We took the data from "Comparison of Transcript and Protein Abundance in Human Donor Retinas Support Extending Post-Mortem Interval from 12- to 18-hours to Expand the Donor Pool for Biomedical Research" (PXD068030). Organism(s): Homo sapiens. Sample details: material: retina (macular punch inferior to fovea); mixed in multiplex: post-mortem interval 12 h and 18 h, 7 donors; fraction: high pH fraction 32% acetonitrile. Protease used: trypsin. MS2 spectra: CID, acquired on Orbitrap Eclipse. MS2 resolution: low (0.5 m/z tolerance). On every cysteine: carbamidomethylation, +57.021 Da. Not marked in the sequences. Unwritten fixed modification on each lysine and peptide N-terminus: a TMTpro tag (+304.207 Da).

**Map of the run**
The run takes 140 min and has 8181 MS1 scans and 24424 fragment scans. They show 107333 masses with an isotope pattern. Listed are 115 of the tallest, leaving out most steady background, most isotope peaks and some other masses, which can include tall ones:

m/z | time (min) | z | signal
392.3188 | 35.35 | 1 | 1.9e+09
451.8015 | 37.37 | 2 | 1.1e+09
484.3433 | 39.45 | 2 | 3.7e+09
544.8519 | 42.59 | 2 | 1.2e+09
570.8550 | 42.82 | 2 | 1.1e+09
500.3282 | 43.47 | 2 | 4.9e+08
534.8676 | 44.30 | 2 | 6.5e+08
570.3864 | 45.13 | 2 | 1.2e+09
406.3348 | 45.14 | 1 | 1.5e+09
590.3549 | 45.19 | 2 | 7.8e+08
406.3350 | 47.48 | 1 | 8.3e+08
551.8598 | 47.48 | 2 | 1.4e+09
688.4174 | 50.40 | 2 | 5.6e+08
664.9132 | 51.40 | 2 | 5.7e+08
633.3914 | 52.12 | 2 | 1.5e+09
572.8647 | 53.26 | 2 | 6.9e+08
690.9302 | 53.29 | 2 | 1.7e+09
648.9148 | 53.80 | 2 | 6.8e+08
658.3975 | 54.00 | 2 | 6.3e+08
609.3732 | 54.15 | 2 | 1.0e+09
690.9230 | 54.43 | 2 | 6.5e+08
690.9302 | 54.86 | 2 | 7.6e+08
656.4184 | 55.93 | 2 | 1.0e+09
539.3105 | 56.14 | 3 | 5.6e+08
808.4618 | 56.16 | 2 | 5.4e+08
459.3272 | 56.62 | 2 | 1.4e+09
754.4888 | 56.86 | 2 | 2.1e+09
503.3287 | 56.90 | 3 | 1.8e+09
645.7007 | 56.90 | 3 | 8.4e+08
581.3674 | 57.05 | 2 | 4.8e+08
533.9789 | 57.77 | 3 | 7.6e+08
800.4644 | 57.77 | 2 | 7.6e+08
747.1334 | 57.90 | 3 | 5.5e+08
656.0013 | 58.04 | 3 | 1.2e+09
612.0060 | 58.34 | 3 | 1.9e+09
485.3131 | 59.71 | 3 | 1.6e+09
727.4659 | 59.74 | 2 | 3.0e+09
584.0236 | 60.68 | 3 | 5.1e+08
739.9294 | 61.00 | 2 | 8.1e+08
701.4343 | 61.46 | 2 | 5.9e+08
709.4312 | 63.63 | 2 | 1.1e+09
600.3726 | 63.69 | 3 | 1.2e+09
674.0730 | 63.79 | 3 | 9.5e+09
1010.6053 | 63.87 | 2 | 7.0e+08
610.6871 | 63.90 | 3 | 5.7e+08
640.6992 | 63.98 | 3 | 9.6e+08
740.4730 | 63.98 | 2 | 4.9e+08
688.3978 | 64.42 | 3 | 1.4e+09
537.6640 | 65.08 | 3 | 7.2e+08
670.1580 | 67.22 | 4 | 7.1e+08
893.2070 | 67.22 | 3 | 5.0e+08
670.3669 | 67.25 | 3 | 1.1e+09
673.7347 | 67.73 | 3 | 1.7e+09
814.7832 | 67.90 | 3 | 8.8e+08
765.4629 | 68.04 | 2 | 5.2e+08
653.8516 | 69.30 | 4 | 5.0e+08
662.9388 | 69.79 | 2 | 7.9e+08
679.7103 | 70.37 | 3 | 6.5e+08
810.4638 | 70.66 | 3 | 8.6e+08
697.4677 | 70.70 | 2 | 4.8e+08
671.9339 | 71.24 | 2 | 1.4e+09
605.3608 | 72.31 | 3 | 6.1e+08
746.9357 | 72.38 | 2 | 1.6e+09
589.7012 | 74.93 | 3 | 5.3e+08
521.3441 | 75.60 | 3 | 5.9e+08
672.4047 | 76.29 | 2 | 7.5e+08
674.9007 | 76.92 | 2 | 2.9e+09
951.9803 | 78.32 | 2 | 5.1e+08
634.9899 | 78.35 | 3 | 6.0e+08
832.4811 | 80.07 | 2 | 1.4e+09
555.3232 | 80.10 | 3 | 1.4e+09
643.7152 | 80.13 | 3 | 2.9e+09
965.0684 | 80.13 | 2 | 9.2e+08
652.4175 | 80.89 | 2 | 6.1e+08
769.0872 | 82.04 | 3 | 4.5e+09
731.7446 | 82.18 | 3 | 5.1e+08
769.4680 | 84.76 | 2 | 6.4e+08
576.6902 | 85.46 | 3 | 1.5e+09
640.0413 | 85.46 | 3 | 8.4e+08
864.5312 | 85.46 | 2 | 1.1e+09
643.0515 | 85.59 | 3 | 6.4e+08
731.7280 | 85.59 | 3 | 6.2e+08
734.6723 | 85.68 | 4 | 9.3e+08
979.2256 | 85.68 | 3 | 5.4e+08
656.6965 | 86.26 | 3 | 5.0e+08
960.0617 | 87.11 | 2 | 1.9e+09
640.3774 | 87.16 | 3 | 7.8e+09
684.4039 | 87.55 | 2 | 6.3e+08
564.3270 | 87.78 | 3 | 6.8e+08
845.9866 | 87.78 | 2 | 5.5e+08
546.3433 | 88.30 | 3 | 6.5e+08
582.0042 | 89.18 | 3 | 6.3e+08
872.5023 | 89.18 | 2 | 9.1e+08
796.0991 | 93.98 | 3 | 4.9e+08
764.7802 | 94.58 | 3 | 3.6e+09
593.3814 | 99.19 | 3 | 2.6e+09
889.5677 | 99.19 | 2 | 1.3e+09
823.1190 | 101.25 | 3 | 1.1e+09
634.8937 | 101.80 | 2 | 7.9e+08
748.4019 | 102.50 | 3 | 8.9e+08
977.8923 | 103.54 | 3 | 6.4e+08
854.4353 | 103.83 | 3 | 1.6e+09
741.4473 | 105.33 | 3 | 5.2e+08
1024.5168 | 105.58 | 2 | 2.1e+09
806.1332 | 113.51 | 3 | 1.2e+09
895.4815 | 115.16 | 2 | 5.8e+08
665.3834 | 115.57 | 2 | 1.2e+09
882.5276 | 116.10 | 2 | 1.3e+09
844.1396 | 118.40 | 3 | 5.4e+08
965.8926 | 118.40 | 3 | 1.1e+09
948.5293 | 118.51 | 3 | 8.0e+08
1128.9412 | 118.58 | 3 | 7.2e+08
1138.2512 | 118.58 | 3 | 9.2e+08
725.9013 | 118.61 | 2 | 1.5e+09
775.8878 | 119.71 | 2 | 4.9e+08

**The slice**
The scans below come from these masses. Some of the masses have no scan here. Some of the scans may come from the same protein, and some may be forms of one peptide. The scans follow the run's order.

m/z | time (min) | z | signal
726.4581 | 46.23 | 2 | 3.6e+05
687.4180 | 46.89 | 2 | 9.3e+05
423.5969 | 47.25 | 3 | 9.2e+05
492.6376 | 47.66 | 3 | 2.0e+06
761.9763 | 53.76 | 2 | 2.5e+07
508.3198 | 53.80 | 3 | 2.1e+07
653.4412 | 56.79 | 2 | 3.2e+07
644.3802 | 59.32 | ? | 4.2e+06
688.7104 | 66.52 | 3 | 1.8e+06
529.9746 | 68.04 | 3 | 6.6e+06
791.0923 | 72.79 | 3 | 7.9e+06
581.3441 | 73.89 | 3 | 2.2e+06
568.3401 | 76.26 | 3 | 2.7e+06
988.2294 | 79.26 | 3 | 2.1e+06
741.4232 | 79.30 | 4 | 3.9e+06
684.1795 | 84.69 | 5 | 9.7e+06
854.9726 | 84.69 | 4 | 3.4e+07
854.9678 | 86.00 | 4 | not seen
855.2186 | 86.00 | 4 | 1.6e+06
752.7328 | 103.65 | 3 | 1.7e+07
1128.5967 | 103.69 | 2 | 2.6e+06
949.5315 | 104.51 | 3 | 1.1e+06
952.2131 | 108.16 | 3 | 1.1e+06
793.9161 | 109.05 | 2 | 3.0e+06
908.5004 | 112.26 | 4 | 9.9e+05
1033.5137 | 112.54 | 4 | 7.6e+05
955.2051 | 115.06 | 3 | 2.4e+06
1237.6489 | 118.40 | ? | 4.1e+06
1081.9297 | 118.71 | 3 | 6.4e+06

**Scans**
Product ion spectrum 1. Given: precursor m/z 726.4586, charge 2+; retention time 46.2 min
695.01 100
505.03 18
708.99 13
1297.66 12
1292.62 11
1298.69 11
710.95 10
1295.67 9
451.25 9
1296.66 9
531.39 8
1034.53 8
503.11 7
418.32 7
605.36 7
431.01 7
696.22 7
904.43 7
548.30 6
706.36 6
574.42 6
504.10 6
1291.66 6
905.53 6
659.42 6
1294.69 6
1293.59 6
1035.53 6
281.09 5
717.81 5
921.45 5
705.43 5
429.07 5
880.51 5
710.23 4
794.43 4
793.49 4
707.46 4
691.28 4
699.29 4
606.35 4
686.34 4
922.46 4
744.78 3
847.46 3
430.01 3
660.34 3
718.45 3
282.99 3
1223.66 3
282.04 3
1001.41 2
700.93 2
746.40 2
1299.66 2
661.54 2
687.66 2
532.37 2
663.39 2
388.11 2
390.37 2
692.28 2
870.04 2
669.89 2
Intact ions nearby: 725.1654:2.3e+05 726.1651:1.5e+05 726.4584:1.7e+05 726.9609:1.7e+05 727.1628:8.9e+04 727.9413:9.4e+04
Peak identities: 390.37 (a1); 418.32 (b1); 451.25 (y1); 531.39 (b2); 532.37 (b2 iso1); 548.30 (y2); 605.36 (y3); 659.42 (b3); 660.34 (b3 iso1); 706.36 (y4); 746.40 (b4); 793.49 (y5); 847.46 (b5); 921.45 (y6); 922.46 (y6 iso1); 1034.53 (y7); 1035.53 (y7 iso1)
Putative peptide: LIQSTGPK [99%]

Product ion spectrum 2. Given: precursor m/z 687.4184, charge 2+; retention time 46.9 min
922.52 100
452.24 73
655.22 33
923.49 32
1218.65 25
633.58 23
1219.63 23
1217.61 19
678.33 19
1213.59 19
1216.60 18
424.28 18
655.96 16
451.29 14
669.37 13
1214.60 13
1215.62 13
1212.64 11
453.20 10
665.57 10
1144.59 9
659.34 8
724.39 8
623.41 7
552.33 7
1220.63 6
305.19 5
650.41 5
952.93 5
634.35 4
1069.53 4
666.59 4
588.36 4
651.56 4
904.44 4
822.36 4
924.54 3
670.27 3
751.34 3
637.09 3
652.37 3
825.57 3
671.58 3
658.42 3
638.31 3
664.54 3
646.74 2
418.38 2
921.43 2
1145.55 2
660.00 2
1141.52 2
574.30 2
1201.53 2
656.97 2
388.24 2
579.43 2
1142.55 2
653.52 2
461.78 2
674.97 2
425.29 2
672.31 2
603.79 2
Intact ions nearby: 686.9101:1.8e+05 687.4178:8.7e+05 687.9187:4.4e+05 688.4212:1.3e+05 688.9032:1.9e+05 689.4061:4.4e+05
Peak identities: 424.28 (a1); 451.29 (y1); 452.24 (b1); 453.20 (b1 iso1); 461.78 (y6++); 552.33 (y2); 623.41 (y3); 650.41 (b3); 678.33 (p-H2O++); 724.39 (y4); 751.34 (b4); 822.36 (b5); 825.57 (y5); 904.44 (y6-H2O); 922.52 (y6)
Putative peptide: FPTTATK [99%]

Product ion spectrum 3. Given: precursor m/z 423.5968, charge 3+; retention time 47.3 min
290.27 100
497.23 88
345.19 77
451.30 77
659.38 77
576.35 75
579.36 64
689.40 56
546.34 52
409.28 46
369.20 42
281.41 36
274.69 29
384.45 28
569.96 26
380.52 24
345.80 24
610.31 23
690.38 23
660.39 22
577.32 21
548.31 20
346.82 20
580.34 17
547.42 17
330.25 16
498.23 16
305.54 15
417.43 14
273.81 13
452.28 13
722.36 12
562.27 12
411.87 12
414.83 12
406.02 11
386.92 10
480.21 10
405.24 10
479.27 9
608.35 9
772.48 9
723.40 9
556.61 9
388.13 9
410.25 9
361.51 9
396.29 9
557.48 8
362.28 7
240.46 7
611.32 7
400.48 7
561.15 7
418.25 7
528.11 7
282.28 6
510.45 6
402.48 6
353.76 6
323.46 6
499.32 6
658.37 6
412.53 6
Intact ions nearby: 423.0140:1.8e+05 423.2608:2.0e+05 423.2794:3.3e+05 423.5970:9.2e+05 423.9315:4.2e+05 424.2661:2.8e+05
Peak identities: 369.20 (y3); 386.92 (b4++); 451.30 (b5++); 479.27 (b6++); 480.21 (y4-NH3); 497.23 (y4); 498.23 (y4 iso1); 546.34 (b2); 547.42 (b2 iso1); 548.31 (b7++); 610.31 (y5); 611.32 (y5 iso1); 659.38 (b3); 660.39 (b3 iso1); 772.48 (b4)
Putative peptide: LQLLQGHR [99%]

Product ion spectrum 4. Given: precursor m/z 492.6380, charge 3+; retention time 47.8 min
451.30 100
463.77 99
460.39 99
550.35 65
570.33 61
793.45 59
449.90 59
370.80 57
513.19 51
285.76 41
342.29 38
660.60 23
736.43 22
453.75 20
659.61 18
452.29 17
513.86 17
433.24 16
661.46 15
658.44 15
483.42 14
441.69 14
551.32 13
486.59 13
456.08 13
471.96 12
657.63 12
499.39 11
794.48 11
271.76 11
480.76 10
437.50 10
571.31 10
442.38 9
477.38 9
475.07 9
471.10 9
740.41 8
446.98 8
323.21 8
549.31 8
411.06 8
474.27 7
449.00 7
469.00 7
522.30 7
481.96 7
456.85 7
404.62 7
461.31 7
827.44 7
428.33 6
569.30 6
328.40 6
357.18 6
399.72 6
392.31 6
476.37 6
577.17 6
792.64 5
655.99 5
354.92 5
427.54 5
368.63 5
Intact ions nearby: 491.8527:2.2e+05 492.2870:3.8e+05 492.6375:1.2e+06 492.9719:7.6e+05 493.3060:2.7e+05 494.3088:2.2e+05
Peak identities: 285.76 (b2++); 342.29 (b3++); 370.80 (b4++); 433.24 (b1); 451.30 (y1); 452.29 (y1 iso1); 453.75 (y5++); 463.77 (b5++); 486.59 (p-H2O+++); 513.19 (b6++); 522.30 (y6++); 550.35 (y2); 551.32 (y2 iso1); 570.33 (b2); 571.31 (b2 iso1); 736.43 (y3); 740.41 (b4); 793.45 (y4); 794.48 (y4 iso1)
Putative peptide: QHLGWVK [99%]

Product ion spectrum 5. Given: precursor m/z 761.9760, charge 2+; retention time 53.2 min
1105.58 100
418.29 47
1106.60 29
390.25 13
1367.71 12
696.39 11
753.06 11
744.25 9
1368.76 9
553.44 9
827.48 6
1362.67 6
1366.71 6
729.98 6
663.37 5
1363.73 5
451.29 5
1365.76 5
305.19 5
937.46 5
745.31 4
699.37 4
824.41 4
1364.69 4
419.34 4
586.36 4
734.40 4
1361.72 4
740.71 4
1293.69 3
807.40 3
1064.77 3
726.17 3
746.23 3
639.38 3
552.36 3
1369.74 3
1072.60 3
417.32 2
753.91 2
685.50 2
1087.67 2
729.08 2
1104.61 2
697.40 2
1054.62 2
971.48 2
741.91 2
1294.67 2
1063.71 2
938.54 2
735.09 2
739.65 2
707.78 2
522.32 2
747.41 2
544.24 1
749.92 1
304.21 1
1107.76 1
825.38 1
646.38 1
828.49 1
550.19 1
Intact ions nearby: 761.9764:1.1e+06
Peak identities: 390.25 (a1); 418.29 (b1); 419.34 (b1 iso1); 451.29 (y1); 552.36 (y2); 553.44 (y8++); 586.36 (b3); 639.38 (y3); 696.39 (y4); 697.40 (y4 iso1); 699.37 (b4); 753.06 (p-H2O++); 807.40 (y5-NH3); 824.41 (y5); 825.38 (y5 iso1); 827.48 (b5); 828.49 (b5 iso1); 937.46 (y6); 938.54 (y6 iso1); 971.48 (b7); 1054.62 (b8-H2O); 1072.60 (b8); 1087.67 (y8-H2O); 1105.58 (y8); 1106.60 (y8 iso1)
Putative peptide: IPALQGSTK [99%]

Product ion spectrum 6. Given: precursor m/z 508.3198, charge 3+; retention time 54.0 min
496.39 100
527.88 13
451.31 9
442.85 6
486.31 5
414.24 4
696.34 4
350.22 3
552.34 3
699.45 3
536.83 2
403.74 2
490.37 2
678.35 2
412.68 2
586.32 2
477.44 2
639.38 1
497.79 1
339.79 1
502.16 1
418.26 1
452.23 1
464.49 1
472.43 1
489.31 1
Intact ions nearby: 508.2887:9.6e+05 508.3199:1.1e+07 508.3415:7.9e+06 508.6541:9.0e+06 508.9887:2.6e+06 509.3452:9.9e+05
The same neutral mass as scan 5, in a different charge state. Shared peaks include that scan's b3, b4, y1, y2 and y4.
Peak identities: 350.22 (b4++); 403.74 (y5-H2O++); 412.68 (y5++); 414.24 (b5++); 442.85 (b6++); 451.31 (y1); 452.23 (y1 iso1); 486.31 (b7++); 527.88 (b8-H2O++); 536.83 (b8++); 552.34 (y2); 586.32 (b3); 678.35 (y4-H2O); 696.34 (y4); 699.45 (b4)
Putative peptide: IPALQGSTK [99%]

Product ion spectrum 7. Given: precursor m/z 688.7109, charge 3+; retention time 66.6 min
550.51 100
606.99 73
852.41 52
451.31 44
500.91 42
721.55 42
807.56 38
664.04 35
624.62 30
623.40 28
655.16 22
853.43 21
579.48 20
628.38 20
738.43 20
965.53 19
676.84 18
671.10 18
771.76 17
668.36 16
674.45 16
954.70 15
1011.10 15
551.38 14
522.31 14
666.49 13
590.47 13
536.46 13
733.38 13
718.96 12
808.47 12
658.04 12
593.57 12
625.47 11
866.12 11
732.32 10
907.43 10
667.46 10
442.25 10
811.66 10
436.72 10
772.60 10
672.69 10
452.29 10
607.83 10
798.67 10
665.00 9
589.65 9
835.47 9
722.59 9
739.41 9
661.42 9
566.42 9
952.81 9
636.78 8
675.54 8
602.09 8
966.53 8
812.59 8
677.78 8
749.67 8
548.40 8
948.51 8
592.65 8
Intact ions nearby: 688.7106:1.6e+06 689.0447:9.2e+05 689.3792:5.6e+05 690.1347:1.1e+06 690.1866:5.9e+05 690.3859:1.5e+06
Peak identities: 436.72 (b4++); 442.25 (b1); 451.31 (y1); 452.29 (y1 iso1); 500.91 (b5++); 548.40 (y2-H2O); 550.51 (b6++); 566.42 (y2); 606.99 (b7++); 623.40 (y3); 628.38 (b2); 664.04 (b8++); 718.96 (y10++); 721.55 (b9++); 738.43 (y4); 739.41 (y4 iso1); 749.67 (b10++); 807.56 (b11++); 835.47 (y5-NH3); 852.41 (y5); 853.43 (y5 iso1); 948.51 (y6-NH3); 965.53 (y6); 966.53 (y6 iso1)
Putative peptide: HWPFQVINDGDK [99%]

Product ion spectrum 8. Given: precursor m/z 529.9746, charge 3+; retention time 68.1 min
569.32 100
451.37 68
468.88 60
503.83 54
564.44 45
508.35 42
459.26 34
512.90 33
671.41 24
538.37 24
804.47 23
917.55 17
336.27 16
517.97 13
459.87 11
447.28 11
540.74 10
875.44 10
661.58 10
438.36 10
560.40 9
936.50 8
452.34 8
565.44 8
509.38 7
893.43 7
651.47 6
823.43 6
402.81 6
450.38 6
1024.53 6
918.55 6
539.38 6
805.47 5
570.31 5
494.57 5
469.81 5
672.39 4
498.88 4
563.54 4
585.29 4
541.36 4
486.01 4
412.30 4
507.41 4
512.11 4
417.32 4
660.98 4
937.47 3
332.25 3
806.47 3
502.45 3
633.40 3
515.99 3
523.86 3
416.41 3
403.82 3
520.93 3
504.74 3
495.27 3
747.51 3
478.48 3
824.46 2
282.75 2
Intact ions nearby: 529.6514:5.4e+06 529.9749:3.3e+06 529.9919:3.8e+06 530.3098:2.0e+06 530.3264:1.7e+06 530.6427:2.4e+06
Peak identities: 438.36 (b5-H2O++); 447.28 (b5++); 451.37 (y1); 452.34 (y1 iso1); 468.88 (y5++); 560.40 (b7-H2O++); 564.44 (y2); 569.32 (b7++); 875.44 (b5-H2O); 893.43 (b5); 936.50 (y5); 937.47 (y5 iso1); 1024.53 (b6)
Putative peptide: EMSQLMLK [45%]; alternatively EMSLQMLK [30%]; alternatively MCVEISLK [10%]

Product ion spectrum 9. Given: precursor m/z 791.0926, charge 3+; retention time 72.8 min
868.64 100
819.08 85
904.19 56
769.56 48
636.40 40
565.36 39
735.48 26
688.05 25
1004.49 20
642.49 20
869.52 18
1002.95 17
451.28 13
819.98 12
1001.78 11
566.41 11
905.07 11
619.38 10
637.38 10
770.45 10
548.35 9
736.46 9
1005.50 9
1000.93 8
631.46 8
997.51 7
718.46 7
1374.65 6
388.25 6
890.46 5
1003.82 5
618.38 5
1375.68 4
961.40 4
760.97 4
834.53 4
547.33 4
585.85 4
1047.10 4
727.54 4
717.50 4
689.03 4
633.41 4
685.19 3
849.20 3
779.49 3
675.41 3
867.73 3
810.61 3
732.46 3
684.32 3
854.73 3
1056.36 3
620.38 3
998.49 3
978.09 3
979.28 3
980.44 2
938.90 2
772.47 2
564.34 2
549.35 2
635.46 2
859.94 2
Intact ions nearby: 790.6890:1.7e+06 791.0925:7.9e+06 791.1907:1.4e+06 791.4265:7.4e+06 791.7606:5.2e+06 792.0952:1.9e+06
Peak identities: 451.28 (y1); 548.35 (y2-NH3); 549.35 (y2-NH3 iso1); 565.36 (y2); 566.41 (y2 iso1); 618.38 (y3-H2O); 619.38 (y3-NH3); 620.38 (y3-NH3 iso1); 631.46 (b8++); 636.40 (y3); 637.38 (y3 iso1); 684.32 (y9++); 688.05 (b9++); 717.50 (y4-H2O); 718.46 (y4-NH3); 727.54 (b4); 735.48 (y4); 736.46 (y4 iso1); 769.56 (b10++); 819.08 (b11++); 834.53 (y5); 868.64 (b12++); 890.46 (b5); 904.19 (b13++); 997.51 (y6); 998.49 (y6 iso1); 1004.49 (b6); 1005.50 (b6 iso1); 1374.65 (b9); 1375.68 (b9 iso1)
Putative peptide: SSTFYNPCIYVVANK [99%]

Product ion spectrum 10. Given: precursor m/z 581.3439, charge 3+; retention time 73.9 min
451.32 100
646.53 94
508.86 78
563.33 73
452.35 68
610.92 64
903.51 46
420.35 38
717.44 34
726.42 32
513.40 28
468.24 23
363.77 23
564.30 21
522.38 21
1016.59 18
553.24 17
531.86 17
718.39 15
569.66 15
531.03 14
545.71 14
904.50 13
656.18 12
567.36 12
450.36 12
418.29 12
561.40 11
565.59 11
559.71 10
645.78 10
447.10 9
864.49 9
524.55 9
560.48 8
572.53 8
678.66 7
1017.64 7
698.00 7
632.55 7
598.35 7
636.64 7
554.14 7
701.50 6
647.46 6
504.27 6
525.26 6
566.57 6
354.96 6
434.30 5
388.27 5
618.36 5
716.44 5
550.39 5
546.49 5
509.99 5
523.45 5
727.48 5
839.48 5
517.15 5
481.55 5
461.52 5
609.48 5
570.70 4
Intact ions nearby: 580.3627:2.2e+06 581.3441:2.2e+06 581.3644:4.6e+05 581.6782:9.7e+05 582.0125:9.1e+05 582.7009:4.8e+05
Peak identities: 363.77 (y4++); 420.35 (y5++); 434.30 (y1-NH3); 451.32 (y1); 508.86 (b6++); 513.40 (y6++); 522.38 (y2); 523.45 (y2 iso1); 561.40 (y3-H2O); 610.92 (b8++); 646.53 (b9++); 717.44 (b4); 718.39 (b4 iso1); 726.42 (y4); 727.48 (y4 iso1); 839.48 (y5); 903.51 (b5); 904.50 (b5 iso1); 1016.59 (b6); 1017.64 (b6 iso1)
Putative peptide: AEVLWLM[+15.9949]GAK [99%]

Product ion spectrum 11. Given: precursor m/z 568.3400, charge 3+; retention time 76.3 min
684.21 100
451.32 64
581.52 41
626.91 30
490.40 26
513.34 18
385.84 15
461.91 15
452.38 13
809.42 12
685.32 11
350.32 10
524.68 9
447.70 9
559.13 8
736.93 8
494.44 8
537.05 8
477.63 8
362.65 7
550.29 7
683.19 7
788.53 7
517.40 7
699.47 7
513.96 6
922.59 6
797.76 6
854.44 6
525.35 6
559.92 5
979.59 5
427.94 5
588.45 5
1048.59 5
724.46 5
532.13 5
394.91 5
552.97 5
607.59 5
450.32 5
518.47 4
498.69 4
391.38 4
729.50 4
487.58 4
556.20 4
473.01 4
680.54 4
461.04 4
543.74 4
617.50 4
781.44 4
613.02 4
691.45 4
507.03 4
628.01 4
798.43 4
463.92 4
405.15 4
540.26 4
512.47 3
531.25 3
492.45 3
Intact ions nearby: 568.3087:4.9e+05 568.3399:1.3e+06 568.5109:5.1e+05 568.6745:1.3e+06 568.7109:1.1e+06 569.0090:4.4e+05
Peak identities: 391.38 (y4++); 447.70 (y5++); 451.32 (y1); 452.38 (y1 iso1); 461.91 (b5++); 490.40 (b6++); 581.52 (b2); 626.91 (b8++); 680.54 (b3); 724.46 (y3); 781.44 (y4); 809.42 (b4); 922.59 (b5); 979.59 (b6)
Putative peptide: YLVELGCIK [99%]

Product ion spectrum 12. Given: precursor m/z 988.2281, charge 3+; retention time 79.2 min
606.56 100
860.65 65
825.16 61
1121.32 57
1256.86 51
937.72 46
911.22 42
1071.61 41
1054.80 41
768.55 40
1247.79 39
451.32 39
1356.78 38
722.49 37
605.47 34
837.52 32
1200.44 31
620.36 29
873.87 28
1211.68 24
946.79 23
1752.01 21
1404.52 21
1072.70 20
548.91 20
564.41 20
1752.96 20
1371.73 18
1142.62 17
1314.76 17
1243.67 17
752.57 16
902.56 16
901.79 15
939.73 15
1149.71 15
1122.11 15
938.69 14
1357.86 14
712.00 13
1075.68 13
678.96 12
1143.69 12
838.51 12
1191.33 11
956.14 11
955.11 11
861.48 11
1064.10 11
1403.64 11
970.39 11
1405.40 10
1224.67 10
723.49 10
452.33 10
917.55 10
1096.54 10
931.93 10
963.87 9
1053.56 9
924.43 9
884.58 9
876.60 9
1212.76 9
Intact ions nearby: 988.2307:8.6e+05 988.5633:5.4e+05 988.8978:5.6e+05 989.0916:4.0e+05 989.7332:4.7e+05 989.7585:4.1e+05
Peak identities: 451.32 (y1); 548.91 (b4++); 564.41 (y2); 606.56 (b5++); 712.00 (b7++); 722.49 (y4); 723.49 (y4 iso1); 768.55 (b8++); 825.16 (b9++); 837.52 (y5); 838.51 (y5 iso1); 860.65 (b10++); 876.60 (y14++); 884.58 (b2); 911.22 (b11++); 937.72 (b12-H2O++); 946.79 (b12++); 1053.56 (y7-H2O); 1054.80 (b14-H2O++); 1071.61 (y7); 1072.70 (y7 iso1); 1096.54 (b4); 1121.32 (b15++); 1142.62 (y8); 1143.69 (y8 iso1); 1149.71 (b16++); 1191.33 (b17-H2O++); 1200.44 (b17++); 1211.68 (b5); 1212.76 (b5 iso1); 1243.67 (y9); 1256.86 (b18++); 1314.76 (y10); 1752.01 (y14); 1752.96 (y14 iso1)
Putative peptide: FKPDDPNLLATASFDGTIK [99%]

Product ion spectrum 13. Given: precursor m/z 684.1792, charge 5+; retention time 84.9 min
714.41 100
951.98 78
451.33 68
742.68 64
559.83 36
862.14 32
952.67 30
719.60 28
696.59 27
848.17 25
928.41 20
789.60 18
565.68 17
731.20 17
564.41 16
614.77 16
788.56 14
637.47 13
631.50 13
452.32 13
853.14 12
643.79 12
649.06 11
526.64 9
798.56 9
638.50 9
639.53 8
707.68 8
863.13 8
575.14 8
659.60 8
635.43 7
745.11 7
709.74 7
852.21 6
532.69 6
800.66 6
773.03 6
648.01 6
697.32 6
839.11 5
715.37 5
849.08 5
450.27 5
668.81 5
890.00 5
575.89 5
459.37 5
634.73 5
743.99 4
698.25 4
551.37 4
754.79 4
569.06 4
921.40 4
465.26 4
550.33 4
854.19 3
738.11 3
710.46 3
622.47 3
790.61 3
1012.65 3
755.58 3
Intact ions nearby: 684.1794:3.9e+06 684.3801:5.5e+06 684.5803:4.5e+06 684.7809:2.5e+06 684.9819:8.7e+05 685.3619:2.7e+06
Peak identities: 451.33 (y1); 452.32 (y1 iso1); 564.41 (y2); 635.43 (y3); 788.56 (y11++); 798.56 (b10++); 848.17 (b11++); 853.14 (y12-H2O++); 862.14 (y12++); 928.41 (b20+++); 951.98 (b21+++); 1012.65 (y15++)
Putative peptide: KVNAEGSVDSVFSQVCTHLDALK [99%]

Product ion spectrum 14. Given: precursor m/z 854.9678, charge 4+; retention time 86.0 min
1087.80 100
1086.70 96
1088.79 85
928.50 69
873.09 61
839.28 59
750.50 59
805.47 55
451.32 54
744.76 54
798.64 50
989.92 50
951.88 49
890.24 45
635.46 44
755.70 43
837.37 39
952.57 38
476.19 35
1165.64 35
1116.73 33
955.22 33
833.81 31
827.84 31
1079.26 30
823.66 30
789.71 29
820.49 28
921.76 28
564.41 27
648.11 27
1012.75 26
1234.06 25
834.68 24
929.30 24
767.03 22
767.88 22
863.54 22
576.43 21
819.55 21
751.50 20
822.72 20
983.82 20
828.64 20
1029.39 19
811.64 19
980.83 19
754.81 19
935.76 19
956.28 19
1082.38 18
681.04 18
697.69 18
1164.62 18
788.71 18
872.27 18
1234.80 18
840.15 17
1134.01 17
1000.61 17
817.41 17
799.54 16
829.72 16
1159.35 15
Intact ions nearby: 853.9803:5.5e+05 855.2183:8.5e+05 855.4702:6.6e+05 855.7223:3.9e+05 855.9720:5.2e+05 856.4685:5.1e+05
The same neutral mass as scan 13, at another charge. Shared peaks include scan 13's b10++, b20+++, y1, y2, y3, y11++ and y15++.
Peak identities: 451.32 (y1); 564.41 (y2); 635.46 (y3); 648.11 (b7++); 681.04 (y9++); 697.69 (b8++); 750.50 (y4); 751.50 (y4 iso1); 788.71 (y11++); 798.64 (b10++); 819.55 (b2-NH3); 863.54 (y5); 921.76 (b12++); 928.50 (b20+++); 955.22 (y14++); 989.92 (b22+++); 1000.61 (y6); 1012.75 (y15++); 1029.39 (b14++); 1134.01 (y18++); 1234.06 (y20++)
Putative peptide: KVNAEGSVDSVFSQVCTHLDALK [90%]

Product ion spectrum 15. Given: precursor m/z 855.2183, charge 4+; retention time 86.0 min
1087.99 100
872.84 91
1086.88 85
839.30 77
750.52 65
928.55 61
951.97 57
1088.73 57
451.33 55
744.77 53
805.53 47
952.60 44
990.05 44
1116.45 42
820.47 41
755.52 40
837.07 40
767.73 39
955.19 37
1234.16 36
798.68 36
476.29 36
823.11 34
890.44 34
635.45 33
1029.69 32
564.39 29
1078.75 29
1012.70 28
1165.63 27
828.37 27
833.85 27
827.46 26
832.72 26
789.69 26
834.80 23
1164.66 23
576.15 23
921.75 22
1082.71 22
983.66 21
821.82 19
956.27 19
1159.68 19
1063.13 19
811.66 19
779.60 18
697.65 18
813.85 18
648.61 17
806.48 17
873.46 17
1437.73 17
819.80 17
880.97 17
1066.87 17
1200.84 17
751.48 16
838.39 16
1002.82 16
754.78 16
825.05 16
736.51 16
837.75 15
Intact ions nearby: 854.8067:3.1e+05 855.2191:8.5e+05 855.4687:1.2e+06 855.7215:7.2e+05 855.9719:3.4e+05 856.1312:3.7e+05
Against scan 13, the neutral mass is about 0.98 Da heavier. Recurring here: that scan's b20+++, y1, y2, y3 and y15++.
Peak identities: 451.33 (y1); 476.29 (b3++); 564.39 (y2); 635.45 (y3); 648.61 (b7++); 750.52 (y4); 751.48 (y4 iso1); 755.52 (b9++); 779.60 (y11-H2O++); 823.11 (y20+++); 890.44 (b19+++); 928.55 (b20+++); 952.60 (b21+++); 955.19 (y14++); 983.66 (y6-NH3); 990.05 (b22+++); 1012.70 (y15++); 1029.69 (b14++); 1200.84 (b17-H2O++); 1234.16 (y20++)
Putative peptide: KVN[+0.9840]AEGSVDSVFSQVCTHLDALK [95%]

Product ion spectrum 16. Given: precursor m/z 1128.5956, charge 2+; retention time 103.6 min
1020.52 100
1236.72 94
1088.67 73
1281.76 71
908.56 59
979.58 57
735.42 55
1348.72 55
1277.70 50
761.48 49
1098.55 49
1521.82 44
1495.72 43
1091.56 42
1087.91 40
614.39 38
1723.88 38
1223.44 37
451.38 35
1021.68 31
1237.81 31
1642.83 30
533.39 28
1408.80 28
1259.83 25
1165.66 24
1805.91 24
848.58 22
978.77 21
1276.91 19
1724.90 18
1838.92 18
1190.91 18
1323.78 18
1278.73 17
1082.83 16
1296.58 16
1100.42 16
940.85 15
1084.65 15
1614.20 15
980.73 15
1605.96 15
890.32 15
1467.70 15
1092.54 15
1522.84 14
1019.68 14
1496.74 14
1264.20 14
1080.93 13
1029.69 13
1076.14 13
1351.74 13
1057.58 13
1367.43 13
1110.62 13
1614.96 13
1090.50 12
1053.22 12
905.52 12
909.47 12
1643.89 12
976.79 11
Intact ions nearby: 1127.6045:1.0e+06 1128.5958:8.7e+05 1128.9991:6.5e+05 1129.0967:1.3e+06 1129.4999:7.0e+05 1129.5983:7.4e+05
Peak identities: 451.38 (y1); 533.39 (b2); 614.39 (y2); 735.42 (b4); 761.48 (y3); 848.58 (b5); 905.52 (b6); 908.56 (y4); 909.47 (y4 iso1); 979.58 (y5); 980.73 (y5 iso1); 1020.52 (b7); 1021.68 (b7 iso1); 1091.56 (b8); 1092.54 (b8 iso1); 1165.66 (y6); 1236.72 (y7); 1237.81 (y7 iso1); 1277.70 (b9); 1278.73 (b9 iso1); 1348.72 (b10); 1351.74 (y8); 1408.80 (y9); 1495.72 (b11); 1496.74 (b11 iso1); 1521.82 (y10); 1522.84 (y10 iso1); 1642.83 (b12); 1643.89 (b12 iso1); 1723.88 (y12); 1724.90 (y12 iso1); 1805.91 (b13); 1838.92 (y13)
Putative peptide: IDSDLGDAWAFFYK [99%]

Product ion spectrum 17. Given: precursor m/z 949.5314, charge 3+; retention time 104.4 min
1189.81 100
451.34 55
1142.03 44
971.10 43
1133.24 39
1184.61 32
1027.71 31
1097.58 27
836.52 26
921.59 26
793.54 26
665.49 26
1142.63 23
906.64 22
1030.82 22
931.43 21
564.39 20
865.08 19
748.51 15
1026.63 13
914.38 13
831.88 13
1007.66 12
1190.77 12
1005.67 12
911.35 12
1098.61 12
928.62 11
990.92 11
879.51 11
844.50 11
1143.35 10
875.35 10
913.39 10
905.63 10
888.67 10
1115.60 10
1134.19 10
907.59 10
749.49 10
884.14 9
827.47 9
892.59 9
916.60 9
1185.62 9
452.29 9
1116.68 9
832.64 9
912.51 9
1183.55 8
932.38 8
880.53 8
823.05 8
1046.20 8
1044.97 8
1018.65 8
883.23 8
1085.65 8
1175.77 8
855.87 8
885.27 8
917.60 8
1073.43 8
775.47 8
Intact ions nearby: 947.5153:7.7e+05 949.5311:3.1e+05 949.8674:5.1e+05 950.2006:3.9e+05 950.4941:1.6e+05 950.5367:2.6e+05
Peak identities: 451.34 (y1); 452.29 (y1 iso1); 564.39 (y2); 665.49 (y3); 775.47 (y4-H2O); 793.54 (y4); 836.52 (b13++); 865.08 (b14++); 879.51 (b6); 906.64 (y5); 907.59 (y5 iso1); 921.59 (b15++); 971.10 (b16++); 1005.67 (y6); 1027.71 (b17++); 1097.58 (b8); 1098.61 (b8 iso1); 1133.24 (b19-H2O++); 1142.03 (b19++); 1175.77 (y8); 1184.61 (b9); 1185.62 (b9 iso1); 1189.81 (b20-H2O++)
Putative peptide: SLDSATFASPQDFGLVLQTLK [99%]

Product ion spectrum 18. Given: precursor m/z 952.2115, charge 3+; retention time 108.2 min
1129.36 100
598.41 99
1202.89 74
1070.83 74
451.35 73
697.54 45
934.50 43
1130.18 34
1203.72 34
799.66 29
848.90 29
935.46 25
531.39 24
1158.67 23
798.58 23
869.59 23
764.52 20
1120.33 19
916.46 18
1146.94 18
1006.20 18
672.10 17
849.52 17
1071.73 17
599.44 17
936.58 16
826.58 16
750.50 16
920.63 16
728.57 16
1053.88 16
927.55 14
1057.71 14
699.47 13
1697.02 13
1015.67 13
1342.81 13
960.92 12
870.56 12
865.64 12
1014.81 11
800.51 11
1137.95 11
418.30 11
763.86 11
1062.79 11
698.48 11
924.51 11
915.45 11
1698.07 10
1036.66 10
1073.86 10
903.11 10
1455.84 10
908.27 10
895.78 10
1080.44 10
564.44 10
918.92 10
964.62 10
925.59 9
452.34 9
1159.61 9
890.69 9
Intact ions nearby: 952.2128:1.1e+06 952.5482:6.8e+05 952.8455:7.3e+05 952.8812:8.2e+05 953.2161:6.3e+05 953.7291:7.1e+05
Peak identities: 418.30 (b1); 451.35 (y1); 452.34 (y1 iso1); 531.39 (b2); 598.41 (y2); 599.44 (y2 iso1); 672.10 (b11++); 697.54 (y3); 698.48 (y3 iso1); 699.47 (b4); 728.57 (b12++); 763.86 (b13++); 798.58 (b5); 799.66 (b14++); 826.58 (y4); 848.90 (b15++); 869.59 (b6); 870.56 (b6 iso1); 890.69 (y14-H2O++); 927.55 (y5); 964.62 (b17++); 1006.20 (b18-H2O++); 1057.71 (b8); 1070.83 (b19-H2O++); 1120.33 (b20-H2O++); 1129.36 (b20++); 1158.67 (y7); 1159.61 (y7 iso1); 1202.89 (b21++); 1342.81 (b11); 1455.84 (b12); 1697.02 (b15); 1698.07 (b15 iso1)
Putative peptide: IIPAVASTN[+0.9840]AVIAAVCATEVFK [95%]

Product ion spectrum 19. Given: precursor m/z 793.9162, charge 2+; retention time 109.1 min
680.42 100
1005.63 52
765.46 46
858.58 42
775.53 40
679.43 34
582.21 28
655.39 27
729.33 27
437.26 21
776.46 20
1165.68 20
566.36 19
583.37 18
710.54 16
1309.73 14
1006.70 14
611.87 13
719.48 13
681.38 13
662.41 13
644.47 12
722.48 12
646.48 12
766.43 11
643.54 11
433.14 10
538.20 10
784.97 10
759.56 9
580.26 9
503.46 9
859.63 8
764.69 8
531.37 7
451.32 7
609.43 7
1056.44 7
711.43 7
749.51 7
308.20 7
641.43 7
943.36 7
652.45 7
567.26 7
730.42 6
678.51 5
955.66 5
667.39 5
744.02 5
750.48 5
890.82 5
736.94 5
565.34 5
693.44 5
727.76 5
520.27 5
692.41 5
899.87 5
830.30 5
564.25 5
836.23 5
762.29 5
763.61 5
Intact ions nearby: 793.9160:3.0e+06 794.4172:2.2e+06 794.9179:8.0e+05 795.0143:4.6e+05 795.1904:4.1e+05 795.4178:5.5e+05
Peak identities: 503.46 (a2); 531.37 (b2); 564.25 (y5-H2O); 582.21 (y5); 644.47 (b3); 729.33 (y6); 730.42 (y6 iso1); 759.56 (b4); 784.97 (p-H2O++); 858.58 (b5); 859.63 (b5 iso1); 943.36 (y8); 1005.63 (b6); 1006.70 (b6 iso1); 1056.44 (y9); 1165.68 (b7); 1309.73 (b9)
Putative peptide: LILDVFCGSQM [99%]

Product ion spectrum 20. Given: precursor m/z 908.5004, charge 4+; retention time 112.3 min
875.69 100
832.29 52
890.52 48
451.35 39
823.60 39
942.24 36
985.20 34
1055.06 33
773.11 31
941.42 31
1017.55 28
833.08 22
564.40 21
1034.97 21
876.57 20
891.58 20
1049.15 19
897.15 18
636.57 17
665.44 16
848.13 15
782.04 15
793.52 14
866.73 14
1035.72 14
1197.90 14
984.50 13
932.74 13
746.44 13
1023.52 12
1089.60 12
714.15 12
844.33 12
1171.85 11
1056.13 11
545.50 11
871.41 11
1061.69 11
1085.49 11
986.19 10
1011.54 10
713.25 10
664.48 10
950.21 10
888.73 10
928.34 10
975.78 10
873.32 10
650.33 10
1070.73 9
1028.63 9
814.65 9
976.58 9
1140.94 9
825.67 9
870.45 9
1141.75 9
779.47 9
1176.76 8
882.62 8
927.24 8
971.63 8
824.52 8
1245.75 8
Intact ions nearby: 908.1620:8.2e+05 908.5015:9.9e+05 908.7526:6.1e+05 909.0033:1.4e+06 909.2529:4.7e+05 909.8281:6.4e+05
Relative to scan 17, this peptide measures about 784.40 Da heavier. Recurring here: scan 17's y1, y2, y3 and y4.
Peak identities: 451.35 (y1); 564.40 (y2); 665.44 (y3); 793.52 (y4); 823.60 (b14-H2O++); 832.29 (b14++ or y12++); 875.69 (y13++); 897.15 (b15-H2O++); 941.42 (b16++); 984.50 (y15++); 985.20 (b17++); 1070.73 (y17++); 1089.60 (b8); 1171.85 (y19++)
Putative peptide: ASGSLQQLSLDSATFASPQDFGLVLQTLK [99%]

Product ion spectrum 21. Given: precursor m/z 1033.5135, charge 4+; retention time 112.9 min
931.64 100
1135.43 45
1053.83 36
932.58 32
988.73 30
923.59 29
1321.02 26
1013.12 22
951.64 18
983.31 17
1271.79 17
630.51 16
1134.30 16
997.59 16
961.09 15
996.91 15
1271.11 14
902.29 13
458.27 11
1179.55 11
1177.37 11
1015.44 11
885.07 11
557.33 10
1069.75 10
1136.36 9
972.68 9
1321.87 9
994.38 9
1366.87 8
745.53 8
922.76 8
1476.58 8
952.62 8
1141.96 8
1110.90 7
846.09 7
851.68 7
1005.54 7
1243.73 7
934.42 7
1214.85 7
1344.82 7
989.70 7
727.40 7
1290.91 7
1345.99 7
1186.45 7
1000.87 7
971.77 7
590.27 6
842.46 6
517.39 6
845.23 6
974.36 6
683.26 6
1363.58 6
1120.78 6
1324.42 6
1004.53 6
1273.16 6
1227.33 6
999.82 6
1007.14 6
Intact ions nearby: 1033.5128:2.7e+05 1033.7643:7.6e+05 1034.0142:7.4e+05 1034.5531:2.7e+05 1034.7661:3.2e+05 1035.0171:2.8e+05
Peak identities: 517.39 (b2); 590.27 (y10++); 630.51 (b3); 727.40 (b4); 745.53 (b11++); 931.64 (y16++); 934.42 (y8-NH3); 951.64 (y8); 952.62 (y8 iso1); 988.73 (a7); 1013.12 (y17++); 1053.83 (b16++); 1069.75 (y18++ or b8-H2O); 1134.30 (y19++); 1135.43 (b17++); 1179.55 (y10); 1321.02 (y22++); 1476.58 (b23++)
Putative peptide: VILPGMTACIECTLELYPPQVNFPMCTIASM[+15.9949]PR at M+1 [80%]; alternatively VILPGMTACIECTLELYPPQVNFPM[+15.9949]CTIASMPR at M+1 [5%]

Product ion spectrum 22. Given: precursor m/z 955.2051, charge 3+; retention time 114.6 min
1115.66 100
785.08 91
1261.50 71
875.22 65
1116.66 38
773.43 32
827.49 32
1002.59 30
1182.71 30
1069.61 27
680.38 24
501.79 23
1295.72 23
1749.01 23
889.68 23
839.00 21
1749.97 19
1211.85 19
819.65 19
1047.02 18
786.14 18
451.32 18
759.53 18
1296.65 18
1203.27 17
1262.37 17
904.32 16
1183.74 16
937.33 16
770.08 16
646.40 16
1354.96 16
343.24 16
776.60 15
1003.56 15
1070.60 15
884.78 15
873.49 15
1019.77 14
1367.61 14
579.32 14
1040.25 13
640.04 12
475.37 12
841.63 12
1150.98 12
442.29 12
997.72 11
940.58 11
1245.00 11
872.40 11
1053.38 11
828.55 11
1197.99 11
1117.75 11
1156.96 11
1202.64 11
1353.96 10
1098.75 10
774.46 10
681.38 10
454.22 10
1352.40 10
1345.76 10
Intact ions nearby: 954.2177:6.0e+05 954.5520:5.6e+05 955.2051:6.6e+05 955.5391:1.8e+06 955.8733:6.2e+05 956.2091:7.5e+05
Peak identities: 343.24 (y3); 442.29 (y4); 475.37 (b2); 579.32 (y5); 646.40 (b4); 680.38 (y6); 681.38 (y6 iso1); 759.53 (b5); 785.08 (b12++); 827.49 (y7); 828.55 (y7 iso1); 841.63 (b13++); 873.49 (b6); 875.22 (y15++); 940.58 (y8); 1002.59 (b7); 1003.56 (b7 iso1); 1053.38 (y18++); 1069.61 (y9); 1070.60 (y9 iso1); 1115.66 (b8); 1116.66 (b8 iso1); 1182.71 (y10); 1183.74 (y10 iso1); 1211.85 (b19++); 1245.00 (y22++); 1261.50 (b20++); 1295.72 (y11); 1296.65 (y11 iso1); 1749.01 (y15); 1749.97 (y15 iso1)
Putative peptide: AVGNINELPENILLELFTHVPAR [99%]

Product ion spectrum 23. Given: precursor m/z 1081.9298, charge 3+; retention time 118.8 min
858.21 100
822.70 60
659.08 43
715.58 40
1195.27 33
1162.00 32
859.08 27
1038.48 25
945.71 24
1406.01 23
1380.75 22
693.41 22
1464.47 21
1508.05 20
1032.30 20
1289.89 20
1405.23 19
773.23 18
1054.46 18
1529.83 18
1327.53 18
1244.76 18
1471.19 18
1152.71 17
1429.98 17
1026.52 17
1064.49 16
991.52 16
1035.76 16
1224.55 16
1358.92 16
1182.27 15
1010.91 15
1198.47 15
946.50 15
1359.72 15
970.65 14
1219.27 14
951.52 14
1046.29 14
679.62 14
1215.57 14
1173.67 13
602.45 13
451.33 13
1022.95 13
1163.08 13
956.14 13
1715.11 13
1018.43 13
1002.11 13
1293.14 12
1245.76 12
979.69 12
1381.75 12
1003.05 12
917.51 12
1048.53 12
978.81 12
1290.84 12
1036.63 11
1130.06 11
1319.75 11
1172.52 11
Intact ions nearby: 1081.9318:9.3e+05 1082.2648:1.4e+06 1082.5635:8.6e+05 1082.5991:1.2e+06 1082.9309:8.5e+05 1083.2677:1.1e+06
Peak identities: 659.08 (b9++); 715.58 (b10++); 822.70 (b12++); 858.21 (b13++); 1289.89 (b22-H2O++); 1319.75 (y14); 1327.53 (b23++); 1405.23 (b25++); 1429.98 (b10); 1471.19 (b26++); 1529.83 (y16); 1715.11 (b13)
Putative peptide: SENVQDLLLLDVAPLSLGLETAGGVMTAL [60%]

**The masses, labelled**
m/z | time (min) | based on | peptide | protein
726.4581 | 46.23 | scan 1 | LIQSTGPK | STARD10
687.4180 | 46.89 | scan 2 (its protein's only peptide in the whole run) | FPTTATK | PPP1R12A (rests on one peptide)
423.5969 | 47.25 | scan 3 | LQLLQGHR | TKFC
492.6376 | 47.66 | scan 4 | QHLGWVK | MGST3
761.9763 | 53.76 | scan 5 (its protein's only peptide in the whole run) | IPALQGSTK | MAP2 (rests on one peptide)
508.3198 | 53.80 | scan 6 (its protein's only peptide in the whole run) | IPALQGSTK | MAP2 (rests on one peptide)
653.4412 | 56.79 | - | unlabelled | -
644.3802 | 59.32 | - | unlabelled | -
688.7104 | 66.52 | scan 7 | HWPFQVINDGDK | HSPA1A
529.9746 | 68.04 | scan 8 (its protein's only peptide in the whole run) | EMSQLMLK (only a guess) | SMARCAD1, if the peptide is right (rests on one peptide)
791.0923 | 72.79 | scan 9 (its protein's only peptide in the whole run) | SSTFYNPCIYVVANK | RRH (rests on one peptide)
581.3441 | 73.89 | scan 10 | AEVLWLM[+15.9949]GAK | PRPF6
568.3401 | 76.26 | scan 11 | YLVELGCIK | KPNA1
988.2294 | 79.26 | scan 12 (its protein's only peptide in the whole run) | FKPDDPNLLATASFDGTIK | WDR17 (rests on one peptide)
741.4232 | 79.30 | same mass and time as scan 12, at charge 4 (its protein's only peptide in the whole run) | FKPDDPNLLATASFDGTIK | WDR17 (rests on one peptide)
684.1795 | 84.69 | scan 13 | KVNAEGSVDSVFSQVCTHLDALK | AK1
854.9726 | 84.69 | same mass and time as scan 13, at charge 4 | KVNAEGSVDSVFSQVCTHLDALK | AK1
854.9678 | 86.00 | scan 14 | KVNAEGSVDSVFSQVCTHLDALK | AK1
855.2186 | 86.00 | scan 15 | KVN[+0.9840]AEGSVDSVFSQVCTHLDALK | AK1
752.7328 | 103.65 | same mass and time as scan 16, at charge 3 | IDSDLGDAWAFFYK | PRPF6
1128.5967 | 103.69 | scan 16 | IDSDLGDAWAFFYK | PRPF6
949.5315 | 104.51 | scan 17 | SLDSATFASPQDFGLVLQTLK | LRRC41
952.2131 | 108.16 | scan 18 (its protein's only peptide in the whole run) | IIPAVASTN[+0.9840]AVIAAVCATEVFK | UBA3 (rests on one peptide)
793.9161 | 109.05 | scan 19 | LILDVFCGSQM | G6PD
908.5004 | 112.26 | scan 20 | ASGSLQQLSLDSATFASPQDFGLVLQTLK | LRRC41
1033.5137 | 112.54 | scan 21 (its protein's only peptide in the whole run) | VILPGMTACIECTLELYPPQVNFPMCTIASM[+15.9949]PR at M+1 (site uncertain) | UBA3 (rests on one peptide)
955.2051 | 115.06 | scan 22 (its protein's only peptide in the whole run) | AVGNINELPENILLELFTHVPAR | FBXO44 (rests on one peptide)
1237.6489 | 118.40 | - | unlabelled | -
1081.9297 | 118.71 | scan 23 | SENVQDLLLLDVAPLSLGLETAGGVMTAL (uncertain) | HSPA1A, if the peptide is right

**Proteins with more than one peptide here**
- Scans 10 and 16: 2 peptides of Pre-mRNA-processing factor 6 (PRPF6, O94906). These scans cover residues 607-616 and 870-883 of its 941 residues.
- Scans 17 and 20: 2 peptides of Leucine-rich repeat-containing protein 41 (LRRC41, Q15345). These scans cover residues 612-640 of its 812 residues.
- Scans 18 and 21: 2 peptides of NEDD8-activating enzyme E1 catalytic subunit (UBA3, Q8TBC4). These scans cover residues 212-244 and 309-330 of its 463 residues.